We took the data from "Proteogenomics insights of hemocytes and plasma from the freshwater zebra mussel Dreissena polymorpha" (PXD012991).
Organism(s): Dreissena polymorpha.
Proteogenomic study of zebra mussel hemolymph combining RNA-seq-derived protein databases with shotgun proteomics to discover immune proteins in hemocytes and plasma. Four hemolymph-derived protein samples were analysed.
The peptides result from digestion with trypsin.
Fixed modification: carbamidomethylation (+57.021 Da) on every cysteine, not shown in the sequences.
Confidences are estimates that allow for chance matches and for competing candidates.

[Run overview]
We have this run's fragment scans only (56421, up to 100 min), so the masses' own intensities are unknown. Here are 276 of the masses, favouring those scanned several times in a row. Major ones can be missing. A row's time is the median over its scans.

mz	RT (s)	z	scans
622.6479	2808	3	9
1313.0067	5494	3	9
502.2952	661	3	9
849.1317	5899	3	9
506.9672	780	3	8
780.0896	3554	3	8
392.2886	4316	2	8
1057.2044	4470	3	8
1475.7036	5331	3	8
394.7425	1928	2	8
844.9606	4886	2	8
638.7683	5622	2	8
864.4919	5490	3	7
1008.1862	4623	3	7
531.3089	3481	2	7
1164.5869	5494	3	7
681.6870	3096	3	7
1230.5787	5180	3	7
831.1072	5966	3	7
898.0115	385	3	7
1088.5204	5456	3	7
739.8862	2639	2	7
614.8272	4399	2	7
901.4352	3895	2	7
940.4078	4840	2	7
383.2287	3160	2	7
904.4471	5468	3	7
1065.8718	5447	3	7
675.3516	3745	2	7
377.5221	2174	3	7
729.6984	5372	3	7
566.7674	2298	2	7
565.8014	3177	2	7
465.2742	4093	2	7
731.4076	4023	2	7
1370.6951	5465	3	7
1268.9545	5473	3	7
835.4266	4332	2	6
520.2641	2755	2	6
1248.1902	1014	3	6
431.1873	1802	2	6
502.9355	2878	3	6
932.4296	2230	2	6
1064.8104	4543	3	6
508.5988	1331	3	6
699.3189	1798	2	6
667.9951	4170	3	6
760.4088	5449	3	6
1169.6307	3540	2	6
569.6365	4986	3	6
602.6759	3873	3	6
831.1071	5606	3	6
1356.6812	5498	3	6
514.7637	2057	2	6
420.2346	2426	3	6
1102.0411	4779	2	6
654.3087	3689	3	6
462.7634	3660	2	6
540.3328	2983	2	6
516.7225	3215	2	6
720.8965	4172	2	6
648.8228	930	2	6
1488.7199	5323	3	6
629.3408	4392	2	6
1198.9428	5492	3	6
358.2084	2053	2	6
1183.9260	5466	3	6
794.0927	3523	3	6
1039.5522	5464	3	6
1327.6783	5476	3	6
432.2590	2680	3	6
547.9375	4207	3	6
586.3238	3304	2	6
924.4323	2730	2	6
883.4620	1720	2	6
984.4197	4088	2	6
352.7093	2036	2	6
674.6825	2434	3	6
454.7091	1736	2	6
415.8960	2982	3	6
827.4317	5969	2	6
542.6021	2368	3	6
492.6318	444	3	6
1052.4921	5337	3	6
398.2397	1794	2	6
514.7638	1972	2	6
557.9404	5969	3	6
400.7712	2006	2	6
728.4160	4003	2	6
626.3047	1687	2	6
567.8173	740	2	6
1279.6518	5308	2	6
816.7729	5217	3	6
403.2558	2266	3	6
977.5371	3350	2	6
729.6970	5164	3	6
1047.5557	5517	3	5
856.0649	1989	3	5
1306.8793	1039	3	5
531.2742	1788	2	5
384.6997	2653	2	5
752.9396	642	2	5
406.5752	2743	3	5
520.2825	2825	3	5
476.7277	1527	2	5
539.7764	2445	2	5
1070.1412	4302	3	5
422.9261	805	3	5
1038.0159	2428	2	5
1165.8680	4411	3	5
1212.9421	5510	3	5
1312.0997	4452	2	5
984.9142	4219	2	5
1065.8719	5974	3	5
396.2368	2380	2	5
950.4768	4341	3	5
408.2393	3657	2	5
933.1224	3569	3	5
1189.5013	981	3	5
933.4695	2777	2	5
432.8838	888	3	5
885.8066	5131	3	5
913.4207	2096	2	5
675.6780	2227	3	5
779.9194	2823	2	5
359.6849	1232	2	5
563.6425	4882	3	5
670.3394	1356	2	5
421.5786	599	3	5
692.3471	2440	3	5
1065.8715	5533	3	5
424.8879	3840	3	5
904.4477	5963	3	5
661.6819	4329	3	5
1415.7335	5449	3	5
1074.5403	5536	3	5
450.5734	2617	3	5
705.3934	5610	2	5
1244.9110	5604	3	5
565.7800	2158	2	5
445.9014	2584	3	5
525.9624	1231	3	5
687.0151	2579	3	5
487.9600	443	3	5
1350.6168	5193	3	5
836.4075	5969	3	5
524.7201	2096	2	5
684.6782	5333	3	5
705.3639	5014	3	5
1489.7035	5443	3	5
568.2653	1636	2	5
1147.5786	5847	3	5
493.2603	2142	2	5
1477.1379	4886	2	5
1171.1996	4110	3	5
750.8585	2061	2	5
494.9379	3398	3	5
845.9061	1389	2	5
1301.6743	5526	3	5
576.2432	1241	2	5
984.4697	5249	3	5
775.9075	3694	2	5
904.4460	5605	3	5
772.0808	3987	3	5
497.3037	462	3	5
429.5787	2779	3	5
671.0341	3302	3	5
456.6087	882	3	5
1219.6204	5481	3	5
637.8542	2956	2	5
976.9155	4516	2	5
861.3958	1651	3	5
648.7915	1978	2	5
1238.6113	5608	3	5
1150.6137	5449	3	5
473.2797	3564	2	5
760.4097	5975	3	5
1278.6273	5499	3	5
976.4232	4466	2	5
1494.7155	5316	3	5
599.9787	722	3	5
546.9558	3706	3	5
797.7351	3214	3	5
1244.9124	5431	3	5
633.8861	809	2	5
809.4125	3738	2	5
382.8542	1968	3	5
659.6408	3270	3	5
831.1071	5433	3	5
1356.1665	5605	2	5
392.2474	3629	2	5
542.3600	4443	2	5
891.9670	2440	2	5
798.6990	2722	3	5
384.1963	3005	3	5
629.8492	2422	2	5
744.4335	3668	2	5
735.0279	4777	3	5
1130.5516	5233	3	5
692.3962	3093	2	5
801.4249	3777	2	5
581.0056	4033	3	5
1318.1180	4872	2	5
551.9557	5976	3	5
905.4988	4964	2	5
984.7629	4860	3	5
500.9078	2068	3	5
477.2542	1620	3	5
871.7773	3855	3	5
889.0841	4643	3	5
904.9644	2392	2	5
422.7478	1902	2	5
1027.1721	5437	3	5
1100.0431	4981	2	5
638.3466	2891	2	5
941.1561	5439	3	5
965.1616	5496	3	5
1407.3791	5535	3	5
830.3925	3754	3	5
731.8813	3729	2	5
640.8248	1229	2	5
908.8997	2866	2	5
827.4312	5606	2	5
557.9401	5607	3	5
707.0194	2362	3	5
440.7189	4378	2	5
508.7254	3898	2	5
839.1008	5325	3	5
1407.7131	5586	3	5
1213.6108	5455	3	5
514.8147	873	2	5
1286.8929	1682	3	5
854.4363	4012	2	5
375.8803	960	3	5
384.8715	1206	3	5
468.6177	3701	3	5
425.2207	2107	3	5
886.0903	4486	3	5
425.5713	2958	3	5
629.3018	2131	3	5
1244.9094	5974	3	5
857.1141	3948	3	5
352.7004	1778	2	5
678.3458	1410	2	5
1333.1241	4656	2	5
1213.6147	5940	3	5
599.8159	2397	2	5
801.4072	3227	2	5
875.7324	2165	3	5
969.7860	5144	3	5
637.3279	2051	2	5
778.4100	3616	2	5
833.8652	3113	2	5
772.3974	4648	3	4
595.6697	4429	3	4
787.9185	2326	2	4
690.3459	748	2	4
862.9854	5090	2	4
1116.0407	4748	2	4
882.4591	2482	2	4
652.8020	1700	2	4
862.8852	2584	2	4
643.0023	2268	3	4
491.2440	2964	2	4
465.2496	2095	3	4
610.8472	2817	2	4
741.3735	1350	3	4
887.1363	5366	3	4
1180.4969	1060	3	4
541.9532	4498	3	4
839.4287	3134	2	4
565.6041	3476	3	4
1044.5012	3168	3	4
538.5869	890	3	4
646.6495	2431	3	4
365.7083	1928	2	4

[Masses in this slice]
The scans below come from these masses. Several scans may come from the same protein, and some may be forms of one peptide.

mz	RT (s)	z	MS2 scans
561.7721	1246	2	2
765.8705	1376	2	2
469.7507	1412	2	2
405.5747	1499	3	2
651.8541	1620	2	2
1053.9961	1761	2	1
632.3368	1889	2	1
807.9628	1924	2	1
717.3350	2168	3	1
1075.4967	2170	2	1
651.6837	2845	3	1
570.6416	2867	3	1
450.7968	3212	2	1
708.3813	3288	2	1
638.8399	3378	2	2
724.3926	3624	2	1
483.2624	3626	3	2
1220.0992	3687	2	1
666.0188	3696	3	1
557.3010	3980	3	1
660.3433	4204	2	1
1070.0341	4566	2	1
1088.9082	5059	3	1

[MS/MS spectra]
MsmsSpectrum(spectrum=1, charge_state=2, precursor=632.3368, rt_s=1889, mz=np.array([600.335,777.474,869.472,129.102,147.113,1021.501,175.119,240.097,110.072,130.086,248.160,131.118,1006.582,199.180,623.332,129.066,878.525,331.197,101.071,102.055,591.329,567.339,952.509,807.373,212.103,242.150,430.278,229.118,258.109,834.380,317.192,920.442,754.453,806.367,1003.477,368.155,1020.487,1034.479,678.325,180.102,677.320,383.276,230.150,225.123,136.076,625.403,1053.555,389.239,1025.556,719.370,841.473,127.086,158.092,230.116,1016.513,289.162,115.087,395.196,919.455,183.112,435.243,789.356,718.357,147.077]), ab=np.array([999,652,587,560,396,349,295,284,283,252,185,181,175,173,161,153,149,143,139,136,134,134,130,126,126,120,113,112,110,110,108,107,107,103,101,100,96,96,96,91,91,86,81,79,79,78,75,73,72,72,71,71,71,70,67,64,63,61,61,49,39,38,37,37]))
Assigned peaks: {"147.113": "y(1) +K", "248.160": "y(2) +T", "395.196": "y(3) +M[+15.9949]", "383.276": "b(3) +LIR", "625.403": "b(5) +LE", "754.453": "b(6) +E", "869.472": "b(7) +D", "435.243": "b(7)^2", "1016.513": "b(8) +M[+15.9949]", "129.102": "y(1)-H2O", "130.086": "y(1)-NH3", "230.150": "y(2)-H2O", "331.197": "y(3)-CH4SO", "952.509": "b(8)-CH4SO", "1053.555": "b(9)-CH4SO", "199.180": "a(2)", "841.473": "a(7)", "600.335": "precursor-CH4SO^2", "623.332": "precursor-H2O^2", "102.055": "Imm-E"}
Top candidate: LIRLEEDM[+15.9949]TK
Certainty: 99%
Source protein: Protein disulfide-isomerase (DPMN_032325, A0A9D4M3R1)

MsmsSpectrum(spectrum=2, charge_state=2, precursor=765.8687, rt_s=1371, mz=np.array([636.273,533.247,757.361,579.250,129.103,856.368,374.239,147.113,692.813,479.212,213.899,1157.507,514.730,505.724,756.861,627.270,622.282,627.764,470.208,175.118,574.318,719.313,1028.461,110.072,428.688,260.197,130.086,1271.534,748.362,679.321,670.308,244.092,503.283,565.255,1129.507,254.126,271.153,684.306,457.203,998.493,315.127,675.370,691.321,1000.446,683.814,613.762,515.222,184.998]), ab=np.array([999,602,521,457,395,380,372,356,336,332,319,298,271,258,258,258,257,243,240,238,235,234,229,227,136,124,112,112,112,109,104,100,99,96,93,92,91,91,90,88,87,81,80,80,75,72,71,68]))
Assigned peaks: {"147.113": "y(1) +K", "260.197": "y(2) +L", "374.239": "y(3) +N", "503.283": "y(4) +E", "574.318": "y(5) +A", "675.370": "y(6) +T", "998.493": "y(9) +GEH", "271.153": "b(2) +NR", "533.247": "b(4) +FD", "719.313": "b(6) +GE", "856.368": "b(7) +H", "428.688": "b(7)^2", "479.212": "b(8)^2 +T", "1028.461": "b(9) +A", "514.730": "b(9)^2", "1157.507": "b(10) +E", "579.250": "b(10)^2", "1271.534": "b(11) +N", "636.273": "b(11)^2", "692.813": "b(12)^2 +L", "129.103": "y(1)-H2O", "130.086": "y(1)-NH3", "622.282": "y(11)-NH3^2", "254.126": "b(2)-NH3", "470.208": "b(8)-H2O^2", "505.724": "b(9)-H2O^2", "627.270": "b(11)-H2O^2", "627.764": "b(11)-NH3^2", "683.814": "b(12)-H2O^2", "684.306": "b(12)-NH3^2", "1129.507": "a(10)", "756.861": "precursor-H2O^2", "757.361": "precursor-NH3^2", "244.092": "int EN", "315.127": "int AEN", "110.072": "Imm-H"}
Top candidate: NRFDGEHTAENLK
Certainty: 99%
Source protein: Protein disulfide-isomerase (DPMN_032325, A0A9D4M3R1)

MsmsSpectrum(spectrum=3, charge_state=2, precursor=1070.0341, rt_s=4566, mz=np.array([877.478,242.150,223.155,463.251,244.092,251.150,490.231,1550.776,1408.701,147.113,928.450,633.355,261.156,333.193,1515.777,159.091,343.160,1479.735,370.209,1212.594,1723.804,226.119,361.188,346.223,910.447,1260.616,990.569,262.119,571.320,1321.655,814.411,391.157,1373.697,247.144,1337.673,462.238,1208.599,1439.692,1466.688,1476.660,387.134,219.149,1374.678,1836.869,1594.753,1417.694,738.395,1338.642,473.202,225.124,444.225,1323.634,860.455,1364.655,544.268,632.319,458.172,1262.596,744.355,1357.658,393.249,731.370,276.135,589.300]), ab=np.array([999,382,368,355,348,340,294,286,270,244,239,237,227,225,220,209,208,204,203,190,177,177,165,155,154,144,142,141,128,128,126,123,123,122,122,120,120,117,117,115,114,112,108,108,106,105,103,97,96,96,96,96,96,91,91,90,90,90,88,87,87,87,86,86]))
Assigned peaks: {"147.113": "y(1) +K", "261.156": "y(2) +N", "463.251": "y(4) +TT", "633.355": "y(6) +GI", "877.478": "y(8) +PF", "990.569": "y(9) +I", "1321.655": "y(12) +TDD", "1408.701": "y(13) +S", "1479.735": "y(14) +A", "1550.776": "y(15) +A", "247.144": "b(2) +VF", "361.188": "b(3) +N", "490.231": "b(4) +E", "589.300": "b(5) +V", "731.370": "b(7) +AA", "1262.596": "b(12)", "860.455": "y(8)-NH3", "473.202": "b(4)-NH3", "219.149": "a(2)", "333.193": "a(3)", "462.238": "a(4)", "242.150": "int VAA", "244.092": "int NE", "262.119": "int FN", "343.160": "int NEV"}
Top candidate: VFNEVAASTDDIPFGITTNK
Certainty: 99%
Source protein: Protein disulfide-isomerase (DPMN_032325, A0A9D4M3R1)

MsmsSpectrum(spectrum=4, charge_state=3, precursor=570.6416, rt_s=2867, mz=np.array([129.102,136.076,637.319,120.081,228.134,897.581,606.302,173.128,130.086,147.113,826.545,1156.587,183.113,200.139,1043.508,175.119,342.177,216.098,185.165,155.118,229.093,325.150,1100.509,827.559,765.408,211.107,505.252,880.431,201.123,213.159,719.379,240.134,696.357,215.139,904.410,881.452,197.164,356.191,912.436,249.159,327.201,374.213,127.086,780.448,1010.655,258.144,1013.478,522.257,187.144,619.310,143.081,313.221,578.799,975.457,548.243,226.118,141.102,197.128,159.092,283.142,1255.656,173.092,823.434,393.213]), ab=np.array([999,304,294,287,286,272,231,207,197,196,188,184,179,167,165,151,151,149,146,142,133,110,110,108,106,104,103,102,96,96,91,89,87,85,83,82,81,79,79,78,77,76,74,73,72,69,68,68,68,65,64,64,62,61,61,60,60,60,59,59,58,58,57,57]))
Assigned peaks: {"147.113": "y(1) +K", "637.319": "y(5)", "765.408": "y(6) +K", "1043.508": "y(8) +YD", "522.257": "y(8)^2", "1156.587": "y(9) +L", "578.799": "y(9)^2", "1255.656": "y(10) +V", "228.134": "b(2) +LN", "342.177": "b(3) +N", "129.102": "y(1)-H2O", "130.086": "y(1)-NH3", "258.144": "y(2)-H2O", "619.310": "y(5)-H2O", "211.107": "b(2)-NH3", "325.150": "b(3)-NH3", "200.139": "a(2)", "327.201": "int NLV", "136.076": "Imm-Y"}
Top candidate: LNNLVLYDKPTYEK
Certainty: 99%
Source protein: 40S ribosomal protein S25 (DPMN_079627, A0A9D3YTG2)

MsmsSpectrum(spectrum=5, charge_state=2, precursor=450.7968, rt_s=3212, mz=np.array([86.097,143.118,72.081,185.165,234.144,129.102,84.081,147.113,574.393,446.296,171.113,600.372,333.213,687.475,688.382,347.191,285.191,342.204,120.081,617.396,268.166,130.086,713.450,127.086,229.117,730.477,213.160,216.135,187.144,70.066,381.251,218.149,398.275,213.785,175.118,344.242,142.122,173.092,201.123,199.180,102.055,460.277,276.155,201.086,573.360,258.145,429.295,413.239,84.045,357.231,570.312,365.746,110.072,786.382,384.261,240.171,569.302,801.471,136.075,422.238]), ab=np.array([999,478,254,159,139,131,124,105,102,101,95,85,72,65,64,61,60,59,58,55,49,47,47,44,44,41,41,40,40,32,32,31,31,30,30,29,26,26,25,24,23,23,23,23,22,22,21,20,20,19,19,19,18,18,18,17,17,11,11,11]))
Assigned peaks: {"147.113": "y(1) +K", "234.144": "y(2) +S", "333.213": "y(3) +V", "446.296": "y(4) +L", "617.396": "y(5) +K[+43.0058]", "730.477": "y(6) +I", "365.746": "y(6)^2", "171.113": "b(2) +GL", "129.102": "y(1)-H2O", "130.086": "y(1)-NH3", "216.135": "y(2)-H2O", "600.372": "y(5)-NH3", "713.450": "y(6)-NH3", "357.231": "y(6)-NH3^2", "143.118": "a(2)", "185.165": "int LV-CO", "213.160": "int LV", "285.191": "int IK[+43.0058]", "384.261": "int K[+43.0058]LV", "398.275": "int LIK[+43.0058]", "72.081": "Imm-V", "84.081": "Imm-K-NH3", "86.097": "Imm-L/I"}
Top candidate: GLIK[+43.0058]LVSK
Certainty: 90%
Source protein: 40S ribosomal protein S25 (DPMN_079627, A0A9D3YTG2)

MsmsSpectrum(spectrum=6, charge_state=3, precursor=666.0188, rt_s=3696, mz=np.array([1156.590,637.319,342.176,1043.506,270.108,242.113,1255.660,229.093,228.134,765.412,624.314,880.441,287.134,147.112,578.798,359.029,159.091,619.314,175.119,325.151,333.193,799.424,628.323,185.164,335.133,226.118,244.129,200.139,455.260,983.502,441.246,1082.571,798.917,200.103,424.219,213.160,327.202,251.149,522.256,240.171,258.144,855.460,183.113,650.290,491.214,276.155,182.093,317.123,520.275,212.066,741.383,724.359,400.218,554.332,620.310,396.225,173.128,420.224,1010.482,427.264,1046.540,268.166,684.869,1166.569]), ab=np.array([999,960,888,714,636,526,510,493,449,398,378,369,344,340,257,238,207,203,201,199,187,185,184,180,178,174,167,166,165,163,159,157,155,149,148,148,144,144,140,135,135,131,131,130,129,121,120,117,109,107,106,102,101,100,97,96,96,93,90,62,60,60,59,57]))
Relative to scan 4, the neutral mass is about 286.13 Da heavier. Shared peaks include that scan's y(1), y(5), y(6), y(8), y(8)^2, y(9), y(9)^2 and y(10).
Assigned peaks: {"147.112": "y(1) +K", "276.155": "y(2) +E", "637.319": "y(5) +PTY", "765.412": "y(6) +K", "880.441": "y(7) +D", "1043.506": "y(8) +Y", "522.256": "y(8)^2", "1156.590": "y(9) +L", "578.798": "y(9)^2", "1255.660": "y(10) +V", "628.323": "y(10)^2", "684.869": "y(11)^2 +L", "798.917": "y(13)^2 +NN", "855.460": "y(14)^2 +L", "287.134": "b(2) +DK[+43.0058]", "400.218": "b(3) +L", "741.383": "b(6) +NNL", "258.144": "y(2)-H2O", "619.314": "y(5)-H2O", "270.108": "b(2)-NH3", "724.359": "b(6)-NH3", "185.164": "int LV-CO", "200.139": "int LN-CO", "213.160": "int LV", "228.134": "int LN", "229.093": "int NN", "244.129": "int DK", "327.202": "int NLV", "342.176": "int LNN", "441.246": "int NNLV", "455.260": "int LNNL", "491.214": "int PTYE", "520.275": "int LYDK", "799.424": "y(13)^2 isotope"}
Top candidate: DK[+43.0058]LNNLVLYDKPTYEK
Certainty: 90%
Source protein: 40S ribosomal protein S25 (DPMN_079627, A0A9D3YTG2)

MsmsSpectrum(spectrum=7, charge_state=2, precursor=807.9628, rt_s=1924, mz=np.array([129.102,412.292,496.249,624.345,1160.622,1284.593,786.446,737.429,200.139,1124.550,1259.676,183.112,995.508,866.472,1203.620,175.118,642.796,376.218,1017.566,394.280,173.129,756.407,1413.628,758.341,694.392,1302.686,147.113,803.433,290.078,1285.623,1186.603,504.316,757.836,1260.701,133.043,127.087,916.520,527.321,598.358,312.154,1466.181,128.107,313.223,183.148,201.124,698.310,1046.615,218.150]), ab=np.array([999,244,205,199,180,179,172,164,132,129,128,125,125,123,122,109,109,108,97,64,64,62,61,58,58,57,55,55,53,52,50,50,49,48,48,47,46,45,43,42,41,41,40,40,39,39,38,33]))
Assigned peaks: {"147.113": "y(1) +K", "218.150": "y(2) +A", "376.218": "y(4) +SA", "803.433": "y(7) +QQK[+43.0058]", "916.520": "y(8) +I", "1017.566": "y(9) +T", "1203.620": "y(11) +DA", "313.223": "b(3) +LAK", "412.292": "b(4) +V", "527.321": "b(5) +D", "598.358": "b(6) +A", "129.102": "y(1)-H2O", "200.139": "y(2)-H2O", "201.124": "y(2)-NH3", "1186.603": "y(11)-NH3", "394.280": "b(4)-H2O"}
Top candidate: LAKVDATIQQK[+43.0058]SAAK
Certainty: 55%
Source protein: Protein disulfide-isomerase (DPMN_032325, A0A9D4M3R1), if the peptide is right

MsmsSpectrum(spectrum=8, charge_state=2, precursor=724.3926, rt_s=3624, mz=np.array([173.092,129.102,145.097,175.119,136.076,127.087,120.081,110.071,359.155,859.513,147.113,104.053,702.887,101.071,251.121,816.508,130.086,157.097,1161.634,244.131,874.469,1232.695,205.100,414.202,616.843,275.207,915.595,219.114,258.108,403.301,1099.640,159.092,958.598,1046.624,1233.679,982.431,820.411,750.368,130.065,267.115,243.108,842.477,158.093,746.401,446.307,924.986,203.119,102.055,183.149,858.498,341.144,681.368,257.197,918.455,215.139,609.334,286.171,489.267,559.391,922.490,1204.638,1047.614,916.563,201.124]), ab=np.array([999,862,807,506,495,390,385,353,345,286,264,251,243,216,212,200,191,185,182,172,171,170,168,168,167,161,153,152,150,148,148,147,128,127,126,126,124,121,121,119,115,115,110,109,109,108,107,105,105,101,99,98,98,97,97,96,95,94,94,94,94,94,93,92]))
Assigned peaks: {"147.113": "y(1) +K", "275.207": "y(2) +K", "446.307": "y(3) +K[+43.0058]", "559.391": "y(4) +L", "859.513": "y(6) +NW", "1204.638": "y(9) +DMV", "173.092": "b(2) +TA", "244.131": "b(3) +A", "359.155": "b(4) +D", "129.102": "y(1)-H2O", "130.086": "y(1)-NH3", "257.197": "y(2)-H2O", "842.477": "y(6)-NH3", "341.144": "b(4)-H2O", "145.097": "a(2)", "258.108": "int AAD", "104.053": "Imm-M", "159.092": "Imm-W"}
Top candidate: TAADMVNWLK[+43.0058]KK
Certainty: 85%
Source protein: Protein disulfide-isomerase (DPMN_032325, A0A9D4M3R1)

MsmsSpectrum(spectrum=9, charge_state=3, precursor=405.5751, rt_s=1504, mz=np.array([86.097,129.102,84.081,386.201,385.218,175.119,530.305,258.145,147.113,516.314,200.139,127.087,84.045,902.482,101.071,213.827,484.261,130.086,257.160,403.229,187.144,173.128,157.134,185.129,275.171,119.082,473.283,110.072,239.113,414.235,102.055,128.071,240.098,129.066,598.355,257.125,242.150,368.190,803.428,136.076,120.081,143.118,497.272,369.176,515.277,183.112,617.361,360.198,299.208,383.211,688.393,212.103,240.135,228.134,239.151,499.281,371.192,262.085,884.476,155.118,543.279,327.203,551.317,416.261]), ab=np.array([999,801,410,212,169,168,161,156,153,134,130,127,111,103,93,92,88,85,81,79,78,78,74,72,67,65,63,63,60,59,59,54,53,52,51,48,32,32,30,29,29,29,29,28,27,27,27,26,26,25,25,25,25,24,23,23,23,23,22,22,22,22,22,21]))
Assigned peaks: {"147.113": "y(1) +K", "275.171": "y(2) +Q", "403.229": "y(3) +Q", "516.314": "y(4) +I", "617.361": "y(5) +T", "688.393": "y(6) +A", "803.428": "y(7) +D", "551.317": "y(10)^2 +AKV", "185.129": "b(2) +LA", "598.355": "b(6)", "129.102": "y(1)-H2O", "130.086": "y(1)-NH3", "257.160": "y(2)-H2O", "258.145": "y(2)-NH3", "385.218": "y(3)-H2O", "386.201": "y(3)-NH3", "884.476": "y(8)-H2O", "157.134": "a(2)", "299.208": "int AKV", "414.235": "int AKVD", "84.045": "Imm-Q-NH3", "84.081": "Imm-K-NH3", "86.097": "Imm-L/I", "101.071": "Imm-Q"}
Top candidate: LAKVDATIQQK
Certainty: 99%
Source protein: Protein disulfide-isomerase (DPMN_032325, A0A9D4M3R1)

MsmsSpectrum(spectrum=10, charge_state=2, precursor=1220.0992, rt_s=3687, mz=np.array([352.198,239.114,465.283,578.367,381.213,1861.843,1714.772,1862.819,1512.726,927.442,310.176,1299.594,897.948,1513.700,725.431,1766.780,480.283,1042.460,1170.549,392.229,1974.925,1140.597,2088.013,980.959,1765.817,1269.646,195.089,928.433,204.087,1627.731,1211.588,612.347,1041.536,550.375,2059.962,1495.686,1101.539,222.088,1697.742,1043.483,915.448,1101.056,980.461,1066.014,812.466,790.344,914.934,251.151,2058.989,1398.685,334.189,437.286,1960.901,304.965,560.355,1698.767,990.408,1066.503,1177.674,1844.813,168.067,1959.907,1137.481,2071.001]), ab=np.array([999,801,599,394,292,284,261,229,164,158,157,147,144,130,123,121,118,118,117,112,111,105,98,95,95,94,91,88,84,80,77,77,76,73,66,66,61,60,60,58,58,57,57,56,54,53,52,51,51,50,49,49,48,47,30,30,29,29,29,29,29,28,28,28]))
Assigned peaks: {"310.176": "y(2) +YK", "381.213": "y(3) +A", "480.283": "y(4) +V", "927.442": "y(8)", "1042.460": "y(9) +D", "1170.549": "y(10) +K", "1299.594": "y(11) +E", "1398.685": "y(12) +V", "1512.726": "y(13) +N", "1627.731": "y(14) +D", "1714.772": "y(15) +S", "1861.843": "y(16) +F", "1974.925": "y(17) +L", "2088.013": "y(18) +L", "1101.056": "y(19)^2 +I", "239.114": "b(2) +TH", "352.198": "b(3) +I", "465.283": "b(4) +L", "578.367": "b(5) +L", "725.431": "b(6) +F", "812.466": "b(7) +S", "1041.536": "b(9) +DN", "1140.597": "b(10) +V", "1269.646": "b(11) +E", "914.934": "b(16)^2", "1959.907": "b(17) +M", "980.461": "b(17)^2", "2058.989": "b(18) +V", "1495.686": "y(13)-NH3", "1697.742": "y(15)-NH3", "1844.813": "y(16)-NH3", "2071.001": "y(18)-NH3", "334.189": "b(3)-H2O", "560.355": "b(5)-H2O", "437.286": "a(4)", "550.375": "a(5)", "1211.588": "precursor-NH3^2", "251.151": "int HI", "980.959": "b(17)^2 isotope", "1960.901": "b(17) isotope"}
Top candidate: THILLFSDNVEKDSDNMVAYK
Certainty: 99%
Source protein: Protein disulfide-isomerase (DPMN_032325, A0A9D4M3R1)

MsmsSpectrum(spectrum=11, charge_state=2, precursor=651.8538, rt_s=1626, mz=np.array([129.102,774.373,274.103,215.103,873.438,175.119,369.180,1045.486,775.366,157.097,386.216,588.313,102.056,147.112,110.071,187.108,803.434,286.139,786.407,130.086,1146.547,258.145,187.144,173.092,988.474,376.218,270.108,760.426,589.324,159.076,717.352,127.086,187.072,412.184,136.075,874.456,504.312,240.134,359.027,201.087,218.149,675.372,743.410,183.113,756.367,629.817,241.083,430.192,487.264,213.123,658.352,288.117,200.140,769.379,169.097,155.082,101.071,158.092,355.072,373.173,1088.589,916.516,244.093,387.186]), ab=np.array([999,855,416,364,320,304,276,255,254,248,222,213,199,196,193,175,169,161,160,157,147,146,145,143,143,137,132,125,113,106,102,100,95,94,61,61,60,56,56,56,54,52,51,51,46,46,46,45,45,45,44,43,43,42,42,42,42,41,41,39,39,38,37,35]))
Assigned peaks: {"147.112": "y(1) +K", "218.149": "y(2) +A", "376.218": "y(4) +SA", "675.372": "y(6) +QK[+43.0058]", "803.434": "y(7) +Q", "916.516": "y(8) +I", "1088.589": "y(10) +AT", "215.103": "b(2) +VD", "286.139": "b(3) +A", "387.186": "b(4) +T", "129.102": "y(1)-H2O", "130.086": "y(1)-NH3", "200.140": "y(2)-H2O", "658.352": "y(6)-NH3", "786.407": "y(7)-NH3", "369.180": "b(4)-H2O", "187.108": "a(2)", "258.145": "a(3)", "270.108": "int DAT-H2O", "288.117": "int DAT", "101.071": "Imm-Q"}
Top candidate: VDATIQQK[+43.0058]SAAK
Certainty: 65%
Source protein: Protein disulfide-isomerase (DPMN_032325, A0A9D4M3R1), if the peptide is right

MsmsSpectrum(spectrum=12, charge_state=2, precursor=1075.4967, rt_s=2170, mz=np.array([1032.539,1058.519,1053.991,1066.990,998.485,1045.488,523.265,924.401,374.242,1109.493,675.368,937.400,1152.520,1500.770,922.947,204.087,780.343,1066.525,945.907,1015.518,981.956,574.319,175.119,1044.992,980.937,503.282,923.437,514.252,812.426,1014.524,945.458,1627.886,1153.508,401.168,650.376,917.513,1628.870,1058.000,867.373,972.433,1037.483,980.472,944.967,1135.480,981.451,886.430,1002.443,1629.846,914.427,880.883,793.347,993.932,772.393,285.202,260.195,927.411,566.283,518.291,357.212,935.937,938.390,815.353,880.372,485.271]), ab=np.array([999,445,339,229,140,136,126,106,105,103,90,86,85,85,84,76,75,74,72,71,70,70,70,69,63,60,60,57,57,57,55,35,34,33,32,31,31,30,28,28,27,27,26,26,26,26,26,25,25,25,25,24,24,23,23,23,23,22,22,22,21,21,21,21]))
Relative to scan 2, the neutral mass is about 619.26 Da heavier. Recurring here: scan 2's y(2), y(3), y(4), y(5), y(6) and y(9). Moved by the same mass, divided by the ion's charge: that scan's b(4) to 1152.520 (b(9) here), b(11)^2 to 945.907 (b(16)^2 here), b(12)^2 to 1002.443 (b(17)^2 here).
Assigned peaks: {"260.195": "y(2) +LK", "374.242": "y(3) +N", "503.282": "y(4) +E", "574.319": "y(5) +A", "675.368": "y(6) +T", "812.426": "y(7) +H", "998.485": "y(9) +GE", "922.947": "y(16)^2", "980.472": "y(17)^2 +D", "1037.483": "b(8)", "1152.520": "b(9) +D", "945.907": "b(16)^2", "1002.443": "b(17)^2 +L", "357.212": "y(3)-NH3", "485.271": "y(4)-H2O", "981.451": "y(9)-NH3", "914.427": "y(16)-NH3^2", "1135.480": "b(9)-NH3", "780.343": "b(13)-NH3^2", "815.353": "b(14)-H2O^2", "880.372": "b(15)-NH3^2", "937.400": "b(16)-NH3^2", "993.932": "b(17)-NH3^2", "1066.990": "precursor-NH3^2"}
Top candidate: [+43.0058]-FDEGKNRFDGEHTAENLK
Certainty: 75%
Next best: FDEGK[+43.0058]NRFDGEHTAENLK - 5%
The peaks do not settle the modification site.
Source protein: Protein disulfide-isomerase (DPMN_032325, A0A9D4M3R1), if the peptide is right

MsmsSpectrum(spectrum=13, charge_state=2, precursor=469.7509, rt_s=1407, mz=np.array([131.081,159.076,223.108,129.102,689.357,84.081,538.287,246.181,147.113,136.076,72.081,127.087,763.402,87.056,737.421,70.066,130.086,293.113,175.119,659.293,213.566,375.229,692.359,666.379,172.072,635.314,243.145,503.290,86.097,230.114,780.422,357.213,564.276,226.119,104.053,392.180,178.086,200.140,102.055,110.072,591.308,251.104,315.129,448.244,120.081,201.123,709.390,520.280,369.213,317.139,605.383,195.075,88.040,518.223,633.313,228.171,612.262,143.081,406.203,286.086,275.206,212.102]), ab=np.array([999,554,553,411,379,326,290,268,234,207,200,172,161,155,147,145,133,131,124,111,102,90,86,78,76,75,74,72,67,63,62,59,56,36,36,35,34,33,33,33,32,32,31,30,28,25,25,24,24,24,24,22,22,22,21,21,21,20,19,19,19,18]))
Assigned peaks: {"147.113": "y(1) +K", "246.181": "y(2) +V", "375.229": "y(3) +E", "538.287": "y(4) +Y", "709.390": "y(5) +K[+43.0058]", "780.422": "y(6) +A", "159.076": "b(2) +SA", "230.114": "b(3) +A", "564.276": "b(5) +K[+43.0058]Y", "129.102": "y(1)-H2O", "130.086": "y(1)-NH3", "228.171": "y(2)-H2O", "357.213": "y(3)-H2O", "520.280": "y(4)-H2O", "692.359": "y(5)-NH3", "763.402": "y(6)-NH3", "212.102": "b(3)-H2O", "131.081": "a(2)", "143.081": "int AA", "243.145": "int AK[+43.0058]", "293.113": "int YE", "392.180": "int YEV", "72.081": "Imm-V", "84.081": "Imm-K-NH3", "102.055": "Imm-E", "136.076": "Imm-Y"}
Top candidate: SAAK[+43.0058]YEVK
Certainty: 90%
Source protein: Protein disulfide-isomerase (DPMN_032325, A0A9D4M3R1)

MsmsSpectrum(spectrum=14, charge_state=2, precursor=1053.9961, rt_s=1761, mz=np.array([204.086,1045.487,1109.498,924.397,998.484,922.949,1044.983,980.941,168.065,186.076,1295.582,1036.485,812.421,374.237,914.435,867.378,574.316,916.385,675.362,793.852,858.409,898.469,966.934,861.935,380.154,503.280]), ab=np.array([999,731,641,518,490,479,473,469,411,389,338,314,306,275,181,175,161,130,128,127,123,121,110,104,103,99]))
Relative to scan 2, the neutral mass is about 576.25 Da heavier. Recurring here: that scan's y(3), y(4), y(5), y(6) and y(9). Moved by the same mass, divided by the ion's charge: scan 2's b(4) to 1109.498 (b(9) here), b(10)^2 to 867.378 (b(15)^2 here), b(11)^2 to 924.397 (b(16)^2 here), b(12)^2 to 980.941 (b(17)^2 here).
Assigned peaks: {"374.237": "y(3) +NLK", "503.280": "y(4) +E", "574.316": "y(5) +A", "675.362": "y(6) +T", "812.421": "y(7) +H", "998.484": "y(9) +GE", "922.949": "y(16)^2", "1109.498": "b(9)", "867.378": "b(15)^2", "924.397": "b(16)^2 +N", "980.941": "b(17)^2 +L", "914.435": "y(16)-NH3^2", "793.852": "b(14)-H2O^2", "1044.983": "precursor-H2O^2", "1045.487": "precursor-NH3^2"}
Top candidate: FDEGKNRFDGEHTAENLK
Certainty: 99%
Source protein: Protein disulfide-isomerase (DPMN_032325, A0A9D4M3R1)

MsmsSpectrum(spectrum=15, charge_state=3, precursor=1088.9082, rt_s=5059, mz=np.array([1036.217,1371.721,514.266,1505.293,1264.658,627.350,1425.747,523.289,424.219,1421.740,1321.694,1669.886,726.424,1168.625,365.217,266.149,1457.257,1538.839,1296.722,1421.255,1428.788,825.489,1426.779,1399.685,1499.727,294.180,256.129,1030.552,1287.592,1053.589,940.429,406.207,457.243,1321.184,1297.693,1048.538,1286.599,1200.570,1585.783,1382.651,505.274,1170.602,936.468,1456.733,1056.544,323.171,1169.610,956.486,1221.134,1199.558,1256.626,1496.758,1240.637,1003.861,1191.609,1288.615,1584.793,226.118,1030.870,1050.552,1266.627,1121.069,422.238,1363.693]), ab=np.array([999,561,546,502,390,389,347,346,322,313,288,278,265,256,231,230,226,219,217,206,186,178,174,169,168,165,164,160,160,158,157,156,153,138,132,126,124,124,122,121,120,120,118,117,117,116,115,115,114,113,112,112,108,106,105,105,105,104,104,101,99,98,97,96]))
Assigned peaks: {"294.180": "y(2) +FK", "457.243": "y(3) +Y", "514.266": "y(4) +G", "627.350": "y(5) +I", "726.424": "y(6) +V", "825.489": "y(7) +V", "1053.589": "y(9) +EV", "1168.625": "y(10) +D", "1296.722": "y(11) +K", "1425.747": "y(12) +E", "1538.839": "y(13) +I", "1669.886": "y(14) +M", "1056.544": "y(18)^2", "1121.069": "y(19)^2 +E", "1170.602": "y(20)^2 +V", "1221.134": "y(21)^2 +T", "1264.658": "y(22)^2 +S", "1321.184": "y(23)^2 +L", "1371.721": "y(24)^2 +T", "1421.255": "y(25)^2 +V", "1505.293": "y(27)^2 +PA", "1003.861": "y(27)^3", "1036.217": "y(28)^3 +P", "256.129": "b(3) +TGP", "424.219": "b(5) +PA", "523.289": "b(6) +V", "1496.758": "y(27)-NH3^2", "406.207": "b(5)-H2O", "505.274": "b(6)-H2O", "266.149": "int PPA", "323.171": "int GPPA", "365.217": "int PPAV", "1321.694": "y(23)^2 isotope"}
Top candidate: TGPPAVTLSTVEEANKMIEKDEVVVIGYFK
Certainty: 99%
Source protein: Protein disulfide-isomerase (DPMN_032325, A0A9D4M3R1)

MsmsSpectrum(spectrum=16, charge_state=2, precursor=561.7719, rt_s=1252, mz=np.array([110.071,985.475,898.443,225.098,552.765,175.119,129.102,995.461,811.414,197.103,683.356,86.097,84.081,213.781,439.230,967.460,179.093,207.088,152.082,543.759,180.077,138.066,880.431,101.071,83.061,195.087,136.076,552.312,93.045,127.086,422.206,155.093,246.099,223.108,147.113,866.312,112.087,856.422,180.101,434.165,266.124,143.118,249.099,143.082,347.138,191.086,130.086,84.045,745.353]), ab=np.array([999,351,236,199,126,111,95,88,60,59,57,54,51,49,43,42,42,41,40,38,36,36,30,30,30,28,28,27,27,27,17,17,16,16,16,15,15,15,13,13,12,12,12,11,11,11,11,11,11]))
Assigned peaks: {"175.119": "y(1) +R", "439.230": "y(3) +YT", "552.312": "y(4) +I", "683.356": "y(5) +M", "811.414": "y(6) +Q", "898.443": "y(7) +S", "985.475": "y(8) +S", "225.098": "b(2) +HS", "422.206": "y(3)-NH3", "880.431": "y(7)-H2O", "967.460": "y(8)-H2O", "207.088": "b(2)-H2O", "197.103": "a(2)", "552.765": "precursor-H2O^2", "347.138": "int SQM", "84.045": "Imm-Q-NH3", "86.097": "Imm-L/I", "101.071": "Imm-Q", "110.071": "Imm-H", "112.087": "Imm-R-NH3", "136.076": "Imm-Y"}
Top candidate: HSSQMIYTR
Certainty: 99%
Source protein: 40S ribosomal protein S25 (DPMN_079627, A0A9D3YTG2)

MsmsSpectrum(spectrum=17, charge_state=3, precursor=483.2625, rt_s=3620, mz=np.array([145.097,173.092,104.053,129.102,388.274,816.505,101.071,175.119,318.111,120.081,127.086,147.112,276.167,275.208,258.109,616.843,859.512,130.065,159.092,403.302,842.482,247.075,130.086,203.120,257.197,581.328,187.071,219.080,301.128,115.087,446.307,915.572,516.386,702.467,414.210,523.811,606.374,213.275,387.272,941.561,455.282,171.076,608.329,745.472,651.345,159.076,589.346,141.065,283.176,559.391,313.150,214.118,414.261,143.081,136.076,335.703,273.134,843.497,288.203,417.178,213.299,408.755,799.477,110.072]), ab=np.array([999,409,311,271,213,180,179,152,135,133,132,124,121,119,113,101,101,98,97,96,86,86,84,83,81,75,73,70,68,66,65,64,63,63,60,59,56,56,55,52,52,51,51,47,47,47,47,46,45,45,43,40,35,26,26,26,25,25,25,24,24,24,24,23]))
The same neutral mass and time as scan 8, whose b(2), y(2), y(3), y(4) and y(6) are here too. So it is probably the same peptide, though this scan can't settle it alone.
Assigned peaks: no assignments
Top candidate: unknown

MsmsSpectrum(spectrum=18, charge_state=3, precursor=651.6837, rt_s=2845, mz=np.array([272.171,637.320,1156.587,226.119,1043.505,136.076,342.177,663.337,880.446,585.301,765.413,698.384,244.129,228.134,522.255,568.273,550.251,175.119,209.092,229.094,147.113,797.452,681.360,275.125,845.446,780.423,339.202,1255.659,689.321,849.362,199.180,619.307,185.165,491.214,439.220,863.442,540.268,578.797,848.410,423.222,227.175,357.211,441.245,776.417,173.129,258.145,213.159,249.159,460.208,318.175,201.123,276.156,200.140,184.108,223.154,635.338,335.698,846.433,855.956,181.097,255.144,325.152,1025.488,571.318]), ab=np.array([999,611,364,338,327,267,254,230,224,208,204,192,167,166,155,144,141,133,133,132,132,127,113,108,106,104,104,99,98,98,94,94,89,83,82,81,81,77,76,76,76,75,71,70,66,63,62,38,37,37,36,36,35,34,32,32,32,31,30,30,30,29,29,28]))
Against scan 6, this peptide measures about 43.01 Da lighter. Recurring here: that scan's y(5), y(6), y(7), y(8), y(8)^2, y(9), y(9)^2 and y(10). Shifted by that mass: that scan's b(2) to 244.129, b(3) to 357.211, b(6) to 698.384.
Assigned peaks: {"147.113": "y(1) +K", "276.156": "y(2) +E", "439.220": "y(3) +Y", "540.268": "y(4) +T", "637.320": "y(5) +P", "765.413": "y(6) +K", "880.446": "y(7) +D", "1043.505": "y(8) +Y", "522.255": "y(8)^2", "1156.587": "y(9) +L", "578.797": "y(9)^2", "1255.659": "y(10) +V", "244.129": "b(2) +DK", "357.211": "b(3) +L", "585.301": "b(5) +NN", "698.384": "b(6) +L", "797.452": "b(7) +V", "258.145": "y(2)-H2O", "619.307": "y(5)-H2O", "1025.488": "y(8)-H2O", "226.119": "b(2)-H2O", "339.202": "b(3)-H2O", "568.273": "b(5)-NH3", "681.360": "b(6)-NH3", "780.423": "b(7)-NH3", "185.165": "int LV-CO", "200.140": "int LN-CO", "213.159": "int LV", "228.134": "int LN", "229.094": "int NN", "342.177": "int LNN", "441.245": "int NNLV", "491.214": "int PTYE", "136.076": "Imm-Y"}
Top candidate: DKLNNLVLYDKPTYEK
Certainty: 99%
Source protein: 40S ribosomal protein S25 (DPMN_079627, A0A9D3YTG2)
Probable second peptide in the scan: HHAGFLISLQCGGSTDPR, charge 3, m/z 651.65; its peaks: y(1) 175.119, y(2) 272.171, b(2) 275.125, b(5) 550.251, b(6) 663.337, y(7) 689.321, b(7) 776.417

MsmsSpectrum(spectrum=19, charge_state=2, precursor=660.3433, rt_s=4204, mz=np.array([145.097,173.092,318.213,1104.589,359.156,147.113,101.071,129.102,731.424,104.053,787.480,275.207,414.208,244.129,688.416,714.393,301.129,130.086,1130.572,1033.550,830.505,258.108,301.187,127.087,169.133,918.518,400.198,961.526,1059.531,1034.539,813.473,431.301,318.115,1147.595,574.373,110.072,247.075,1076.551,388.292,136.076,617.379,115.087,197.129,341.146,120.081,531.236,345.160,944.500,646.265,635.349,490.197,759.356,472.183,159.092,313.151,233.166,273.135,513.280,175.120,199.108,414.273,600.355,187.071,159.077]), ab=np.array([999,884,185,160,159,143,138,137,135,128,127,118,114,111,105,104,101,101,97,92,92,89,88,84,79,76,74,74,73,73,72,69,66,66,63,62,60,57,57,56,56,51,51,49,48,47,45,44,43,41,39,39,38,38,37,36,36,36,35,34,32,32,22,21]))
Relative to scan 8, the neutral mass is about 128.10 Da lighter. Shared peaks include scan 8's b(2), b(3), b(4) and y(1). Moved by the same mass: scan 8's y(3) to 318.213 (y(2) here), y(4) to 431.301 (y(3) here), y(6) to 731.424 (y(5) here), y(9) to 1076.551 (y(8) here).
Assigned peaks: {"147.113": "y(1) +K", "318.213": "y(2) +K[+43.0058]", "431.301": "y(3) +L", "617.379": "y(4) +W", "731.424": "y(5) +N", "961.526": "y(7) +MV", "1076.551": "y(8) +D", "1147.595": "y(9) +A", "173.092": "b(2) +TA", "244.129": "b(3) +A", "359.156": "b(4) +D", "490.197": "b(5) +M", "129.102": "y(1)-H2O", "130.086": "y(1)-NH3", "301.187": "y(2)-NH3", "414.273": "y(3)-NH3", "600.355": "y(4)-NH3", "714.393": "y(5)-NH3", "813.473": "y(6)-NH3", "944.500": "y(7)-NH3", "1059.531": "y(8)-NH3", "1130.572": "y(9)-NH3", "341.146": "b(4)-H2O", "472.183": "b(5)-H2O", "145.097": "a(2)", "159.077": "int AD-CO", "187.071": "int AD", "247.075": "int DM", "258.108": "int AAD", "273.135": "int NW-CO", "301.129": "int NW", "318.115": "int ADM", "345.160": "int MVN", "400.198": "int VNW", "513.280": "int VNWL", "531.236": "int MVNW", "104.053": "Imm-M", "159.092": "Imm-W"}
Top candidate: TAADMVNWLK[+43.0058]K
Certainty: 90%
Source protein: Protein disulfide-isomerase (DPMN_032325, A0A9D4M3R1)

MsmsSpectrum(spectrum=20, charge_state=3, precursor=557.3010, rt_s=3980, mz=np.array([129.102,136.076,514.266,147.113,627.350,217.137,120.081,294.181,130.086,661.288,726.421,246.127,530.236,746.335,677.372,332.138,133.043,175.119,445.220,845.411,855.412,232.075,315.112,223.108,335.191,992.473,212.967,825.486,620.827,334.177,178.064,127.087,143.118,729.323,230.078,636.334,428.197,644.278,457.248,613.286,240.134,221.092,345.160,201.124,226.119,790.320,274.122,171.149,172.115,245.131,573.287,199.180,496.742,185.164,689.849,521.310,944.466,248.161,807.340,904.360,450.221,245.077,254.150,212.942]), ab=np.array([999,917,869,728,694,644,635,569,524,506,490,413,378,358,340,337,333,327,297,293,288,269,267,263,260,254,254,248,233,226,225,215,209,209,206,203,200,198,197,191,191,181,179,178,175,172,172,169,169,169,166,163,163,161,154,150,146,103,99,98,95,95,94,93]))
Relative to scan 15, the neutral mass is about 1594.82 Da lighter. Recurring here: scan 15's y(2), y(3), y(4), y(5), y(6) and y(7).
Assigned peaks: {"147.113": "y(1) +K", "294.181": "y(2) +F", "457.248": "y(3) +Y", "514.266": "y(4) +G", "627.350": "y(5) +I", "726.421": "y(6) +V", "825.486": "y(7) +V", "245.131": "b(2) +MI", "746.335": "b(6)", "845.411": "b(7) +V", "129.102": "y(1)-H2O", "130.086": "y(1)-NH3", "217.137": "a(2)", "221.092": "int GY", "245.077": "int DE", "334.177": "int IGY", "120.081": "Imm-F", "136.076": "Imm-Y"}
Top candidate: MIEKDEVVVIGYFK
Certainty: 99%
Source protein: Protein disulfide-isomerase (DPMN_032325, A0A9D4M3R1)

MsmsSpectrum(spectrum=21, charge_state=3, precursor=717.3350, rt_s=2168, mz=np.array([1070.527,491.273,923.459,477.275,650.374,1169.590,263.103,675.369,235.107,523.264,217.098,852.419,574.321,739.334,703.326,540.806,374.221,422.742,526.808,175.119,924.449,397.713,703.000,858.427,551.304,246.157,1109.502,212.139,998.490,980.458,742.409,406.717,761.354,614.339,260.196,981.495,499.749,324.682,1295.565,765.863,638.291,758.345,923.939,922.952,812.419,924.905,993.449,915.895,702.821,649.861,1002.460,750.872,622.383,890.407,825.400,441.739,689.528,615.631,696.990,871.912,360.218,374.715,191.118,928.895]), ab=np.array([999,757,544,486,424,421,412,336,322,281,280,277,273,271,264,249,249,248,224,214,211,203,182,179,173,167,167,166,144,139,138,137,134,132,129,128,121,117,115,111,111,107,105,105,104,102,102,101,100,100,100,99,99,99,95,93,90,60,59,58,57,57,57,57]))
Assigned peaks: no assignments
Top candidate: unknown

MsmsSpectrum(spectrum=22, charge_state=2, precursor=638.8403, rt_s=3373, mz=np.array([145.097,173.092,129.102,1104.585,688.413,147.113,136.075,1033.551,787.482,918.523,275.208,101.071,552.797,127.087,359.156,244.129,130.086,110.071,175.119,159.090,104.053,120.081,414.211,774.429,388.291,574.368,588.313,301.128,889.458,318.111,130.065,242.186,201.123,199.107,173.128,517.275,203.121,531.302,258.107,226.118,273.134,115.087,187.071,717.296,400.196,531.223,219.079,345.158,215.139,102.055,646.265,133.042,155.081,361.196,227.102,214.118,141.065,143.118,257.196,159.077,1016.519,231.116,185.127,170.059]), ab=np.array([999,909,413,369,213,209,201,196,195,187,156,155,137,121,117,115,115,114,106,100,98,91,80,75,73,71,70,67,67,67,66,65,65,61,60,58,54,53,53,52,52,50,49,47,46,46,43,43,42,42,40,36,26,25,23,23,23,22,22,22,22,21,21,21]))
Relative to scan 19, the neutral mass is about 43.01 Da lighter. Shared peaks include that scan's b(2), b(3), b(4) and y(1). Moved by the same mass: scan 19's y(2) to 275.208, y(3) to 388.291, y(4) to 574.368, y(5) to 688.413, y(7) to 918.523.
Assigned peaks: {"147.113": "y(1) +K", "275.208": "y(2) +K", "388.291": "y(3) +L", "574.368": "y(4) +W", "688.413": "y(5) +N", "787.482": "y(6) +V", "918.523": "y(7) +M", "1033.551": "y(8) +D", "517.275": "y(8)^2", "1104.585": "y(9) +A", "552.797": "y(9)^2", "588.313": "y(10)^2 +A", "173.092": "b(2) +TA", "244.129": "b(3) +A", "359.156": "b(4) +D", "129.102": "y(1)-H2O", "130.086": "y(1)-NH3", "257.196": "y(2)-H2O", "1016.519": "y(8)-NH3", "155.081": "b(2)-H2O", "226.118": "b(3)-H2O", "145.097": "a(2)", "159.077": "int AD-CO", "187.071": "int AD", "203.121": "int MV-CO", "214.118": "int VN", "231.116": "int MV", "242.186": "int LK", "258.107": "int AAD", "273.134": "int NW-CO", "301.128": "int NW", "318.111": "int ADM", "345.158": "int MVN", "400.196": "int VNW", "414.211": "int NWL", "104.053": "Imm-M", "159.090": "Imm-W"}
Top candidate: TAADMVNWLKK
Certainty: 99%
Source protein: Protein disulfide-isomerase (DPMN_032325, A0A9D4M3R1)

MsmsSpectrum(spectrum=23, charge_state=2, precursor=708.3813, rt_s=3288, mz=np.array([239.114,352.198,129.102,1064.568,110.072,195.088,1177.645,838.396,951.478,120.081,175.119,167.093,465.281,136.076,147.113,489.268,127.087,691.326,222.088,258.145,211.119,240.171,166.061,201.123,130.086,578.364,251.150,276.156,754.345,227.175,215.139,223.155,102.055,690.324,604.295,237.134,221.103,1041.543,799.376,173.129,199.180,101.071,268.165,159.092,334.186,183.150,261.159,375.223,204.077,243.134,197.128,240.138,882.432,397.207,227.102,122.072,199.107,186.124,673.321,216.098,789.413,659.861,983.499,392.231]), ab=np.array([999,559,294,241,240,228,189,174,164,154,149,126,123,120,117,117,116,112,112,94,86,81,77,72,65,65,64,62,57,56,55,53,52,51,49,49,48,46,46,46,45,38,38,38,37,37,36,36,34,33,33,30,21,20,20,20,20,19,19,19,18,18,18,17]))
Against scan 10, the neutral mass is about 1023.44 Da lighter. Shared peaks include that scan's b(2), b(3), b(4), b(5) and b(9). Shifted by that mass: scan 10's y(10) to 147.113 (y(1) here), y(11) to 276.156 (y(2) here), y(14) to 604.295 (y(5) here), y(15) to 691.326 (y(6) here), y(16) to 838.396 (y(7) here).
Assigned peaks: {"147.113": "y(1) +K", "276.156": "y(2) +E", "375.223": "y(3) +V", "489.268": "y(4) +N", "604.295": "y(5) +D", "691.326": "y(6) +S", "838.396": "y(7) +F", "951.478": "y(8) +L", "1064.568": "y(9) +L", "1177.645": "y(10) +I", "239.114": "b(2) +TH", "352.198": "b(3) +I", "465.281": "b(4) +L", "578.364": "b(5) +L", "1041.543": "b(9)", "129.102": "y(1)-H2O", "130.086": "y(1)-NH3", "258.145": "y(2)-H2O", "673.321": "y(6)-H2O", "221.103": "b(2)-H2O", "334.186": "b(3)-H2O", "211.119": "a(2)", "199.180": "int IL-CO", "223.155": "int HI-CO", "227.175": "int IL", "251.150": "int HI", "261.159": "int LF", "102.055": "Imm-E", "110.072": "Imm-H", "120.081": "Imm-F"}
Top candidate: THILLFSDNVEK
Certainty: 99%
Source protein: Protein disulfide-isomerase (DPMN_032325, A0A9D4M3R1)

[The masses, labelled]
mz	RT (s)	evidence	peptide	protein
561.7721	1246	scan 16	HSSQMIYTR	40S ribosomal protein S25 (A0A9D3YTG2)
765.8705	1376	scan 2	NRFDGEHTAENLK	Protein disulfide-isomerase (A0A9D4M3R1)
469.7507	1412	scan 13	SAAK[+43.0058]YEVK	Protein disulfide-isomerase (A0A9D4M3R1)
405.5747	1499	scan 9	LAKVDATIQQK	Protein disulfide-isomerase (A0A9D4M3R1)
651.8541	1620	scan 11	VDATIQQK[+43.0058]SAAK (uncertain)	Protein disulfide-isomerase (A0A9D4M3R1), if the peptide is right
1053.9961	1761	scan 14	FDEGKNRFDGEHTAENLK	Protein disulfide-isomerase (A0A9D4M3R1)
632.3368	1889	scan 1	LIRLEEDM[+15.9949]TK	Protein disulfide-isomerase (A0A9D4M3R1)
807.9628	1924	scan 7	LAKVDATIQQK[+43.0058]SAAK (uncertain)	Protein disulfide-isomerase (A0A9D4M3R1), if the peptide is right
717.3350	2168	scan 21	not assigned	-
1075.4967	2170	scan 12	[+43.0058]-FDEGKNRFDGEHTAENLK (uncertain)	Protein disulfide-isomerase (A0A9D4M3R1), if the peptide is right
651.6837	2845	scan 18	DKLNNLVLYDKPTYEK	40S ribosomal protein S25 (A0A9D3YTG2)
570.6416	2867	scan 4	LNNLVLYDKPTYEK	40S ribosomal protein S25 (A0A9D3YTG2)
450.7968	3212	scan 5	GLIK[+43.0058]LVSK	40S ribosomal protein S25 (A0A9D3YTG2)
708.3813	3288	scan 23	THILLFSDNVEK	Protein disulfide-isomerase (A0A9D4M3R1)
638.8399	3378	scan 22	TAADMVNWLKK	Protein disulfide-isomerase (A0A9D4M3R1)
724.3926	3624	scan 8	TAADMVNWLK[+43.0058]KK	Protein disulfide-isomerase (A0A9D4M3R1)
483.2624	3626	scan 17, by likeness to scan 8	TAADMVNWLK[+43.0058]KK	Protein disulfide-isomerase (A0A9D4M3R1)
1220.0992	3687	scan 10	THILLFSDNVEKDSDNMVAYK	Protein disulfide-isomerase (A0A9D4M3R1)
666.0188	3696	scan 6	DK[+43.0058]LNNLVLYDKPTYEK	40S ribosomal protein S25 (A0A9D3YTG2)
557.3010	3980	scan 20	MIEKDEVVVIGYFK	Protein disulfide-isomerase (A0A9D4M3R1)
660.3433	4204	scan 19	TAADMVNWLK[+43.0058]K	Protein disulfide-isomerase (A0A9D4M3R1)
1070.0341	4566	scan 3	VFNEVAASTDDIPFGITTNK	Protein disulfide-isomerase (A0A9D4M3R1)
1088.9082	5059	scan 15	TGPPAVTLSTVEEANKMIEKDEVVVIGYFK	Protein disulfide-isomerase (A0A9D4M3R1)

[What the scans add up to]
- Scans 1, 2, 3, 8, 9, 10, 13, 14, 15, 19, 20, 22 and 23: 12 peptides of Protein disulfide-isomerase (DPMN_032325, A0A9D4M3R1). These scans cover residues 79-97, 118-159, 168-187, 206-223, 252-272 and 313-322 of its 505 residues. Scans 7, 11 and 12 may belong here too.
- Scans 4, 5, 6, 16 and 18: 4 peptides of 40S ribosomal protein S25 (DPMN_079627, A0A9D3YTG2). These scans cover residues 41-56 and 94-110 of its 117 residues.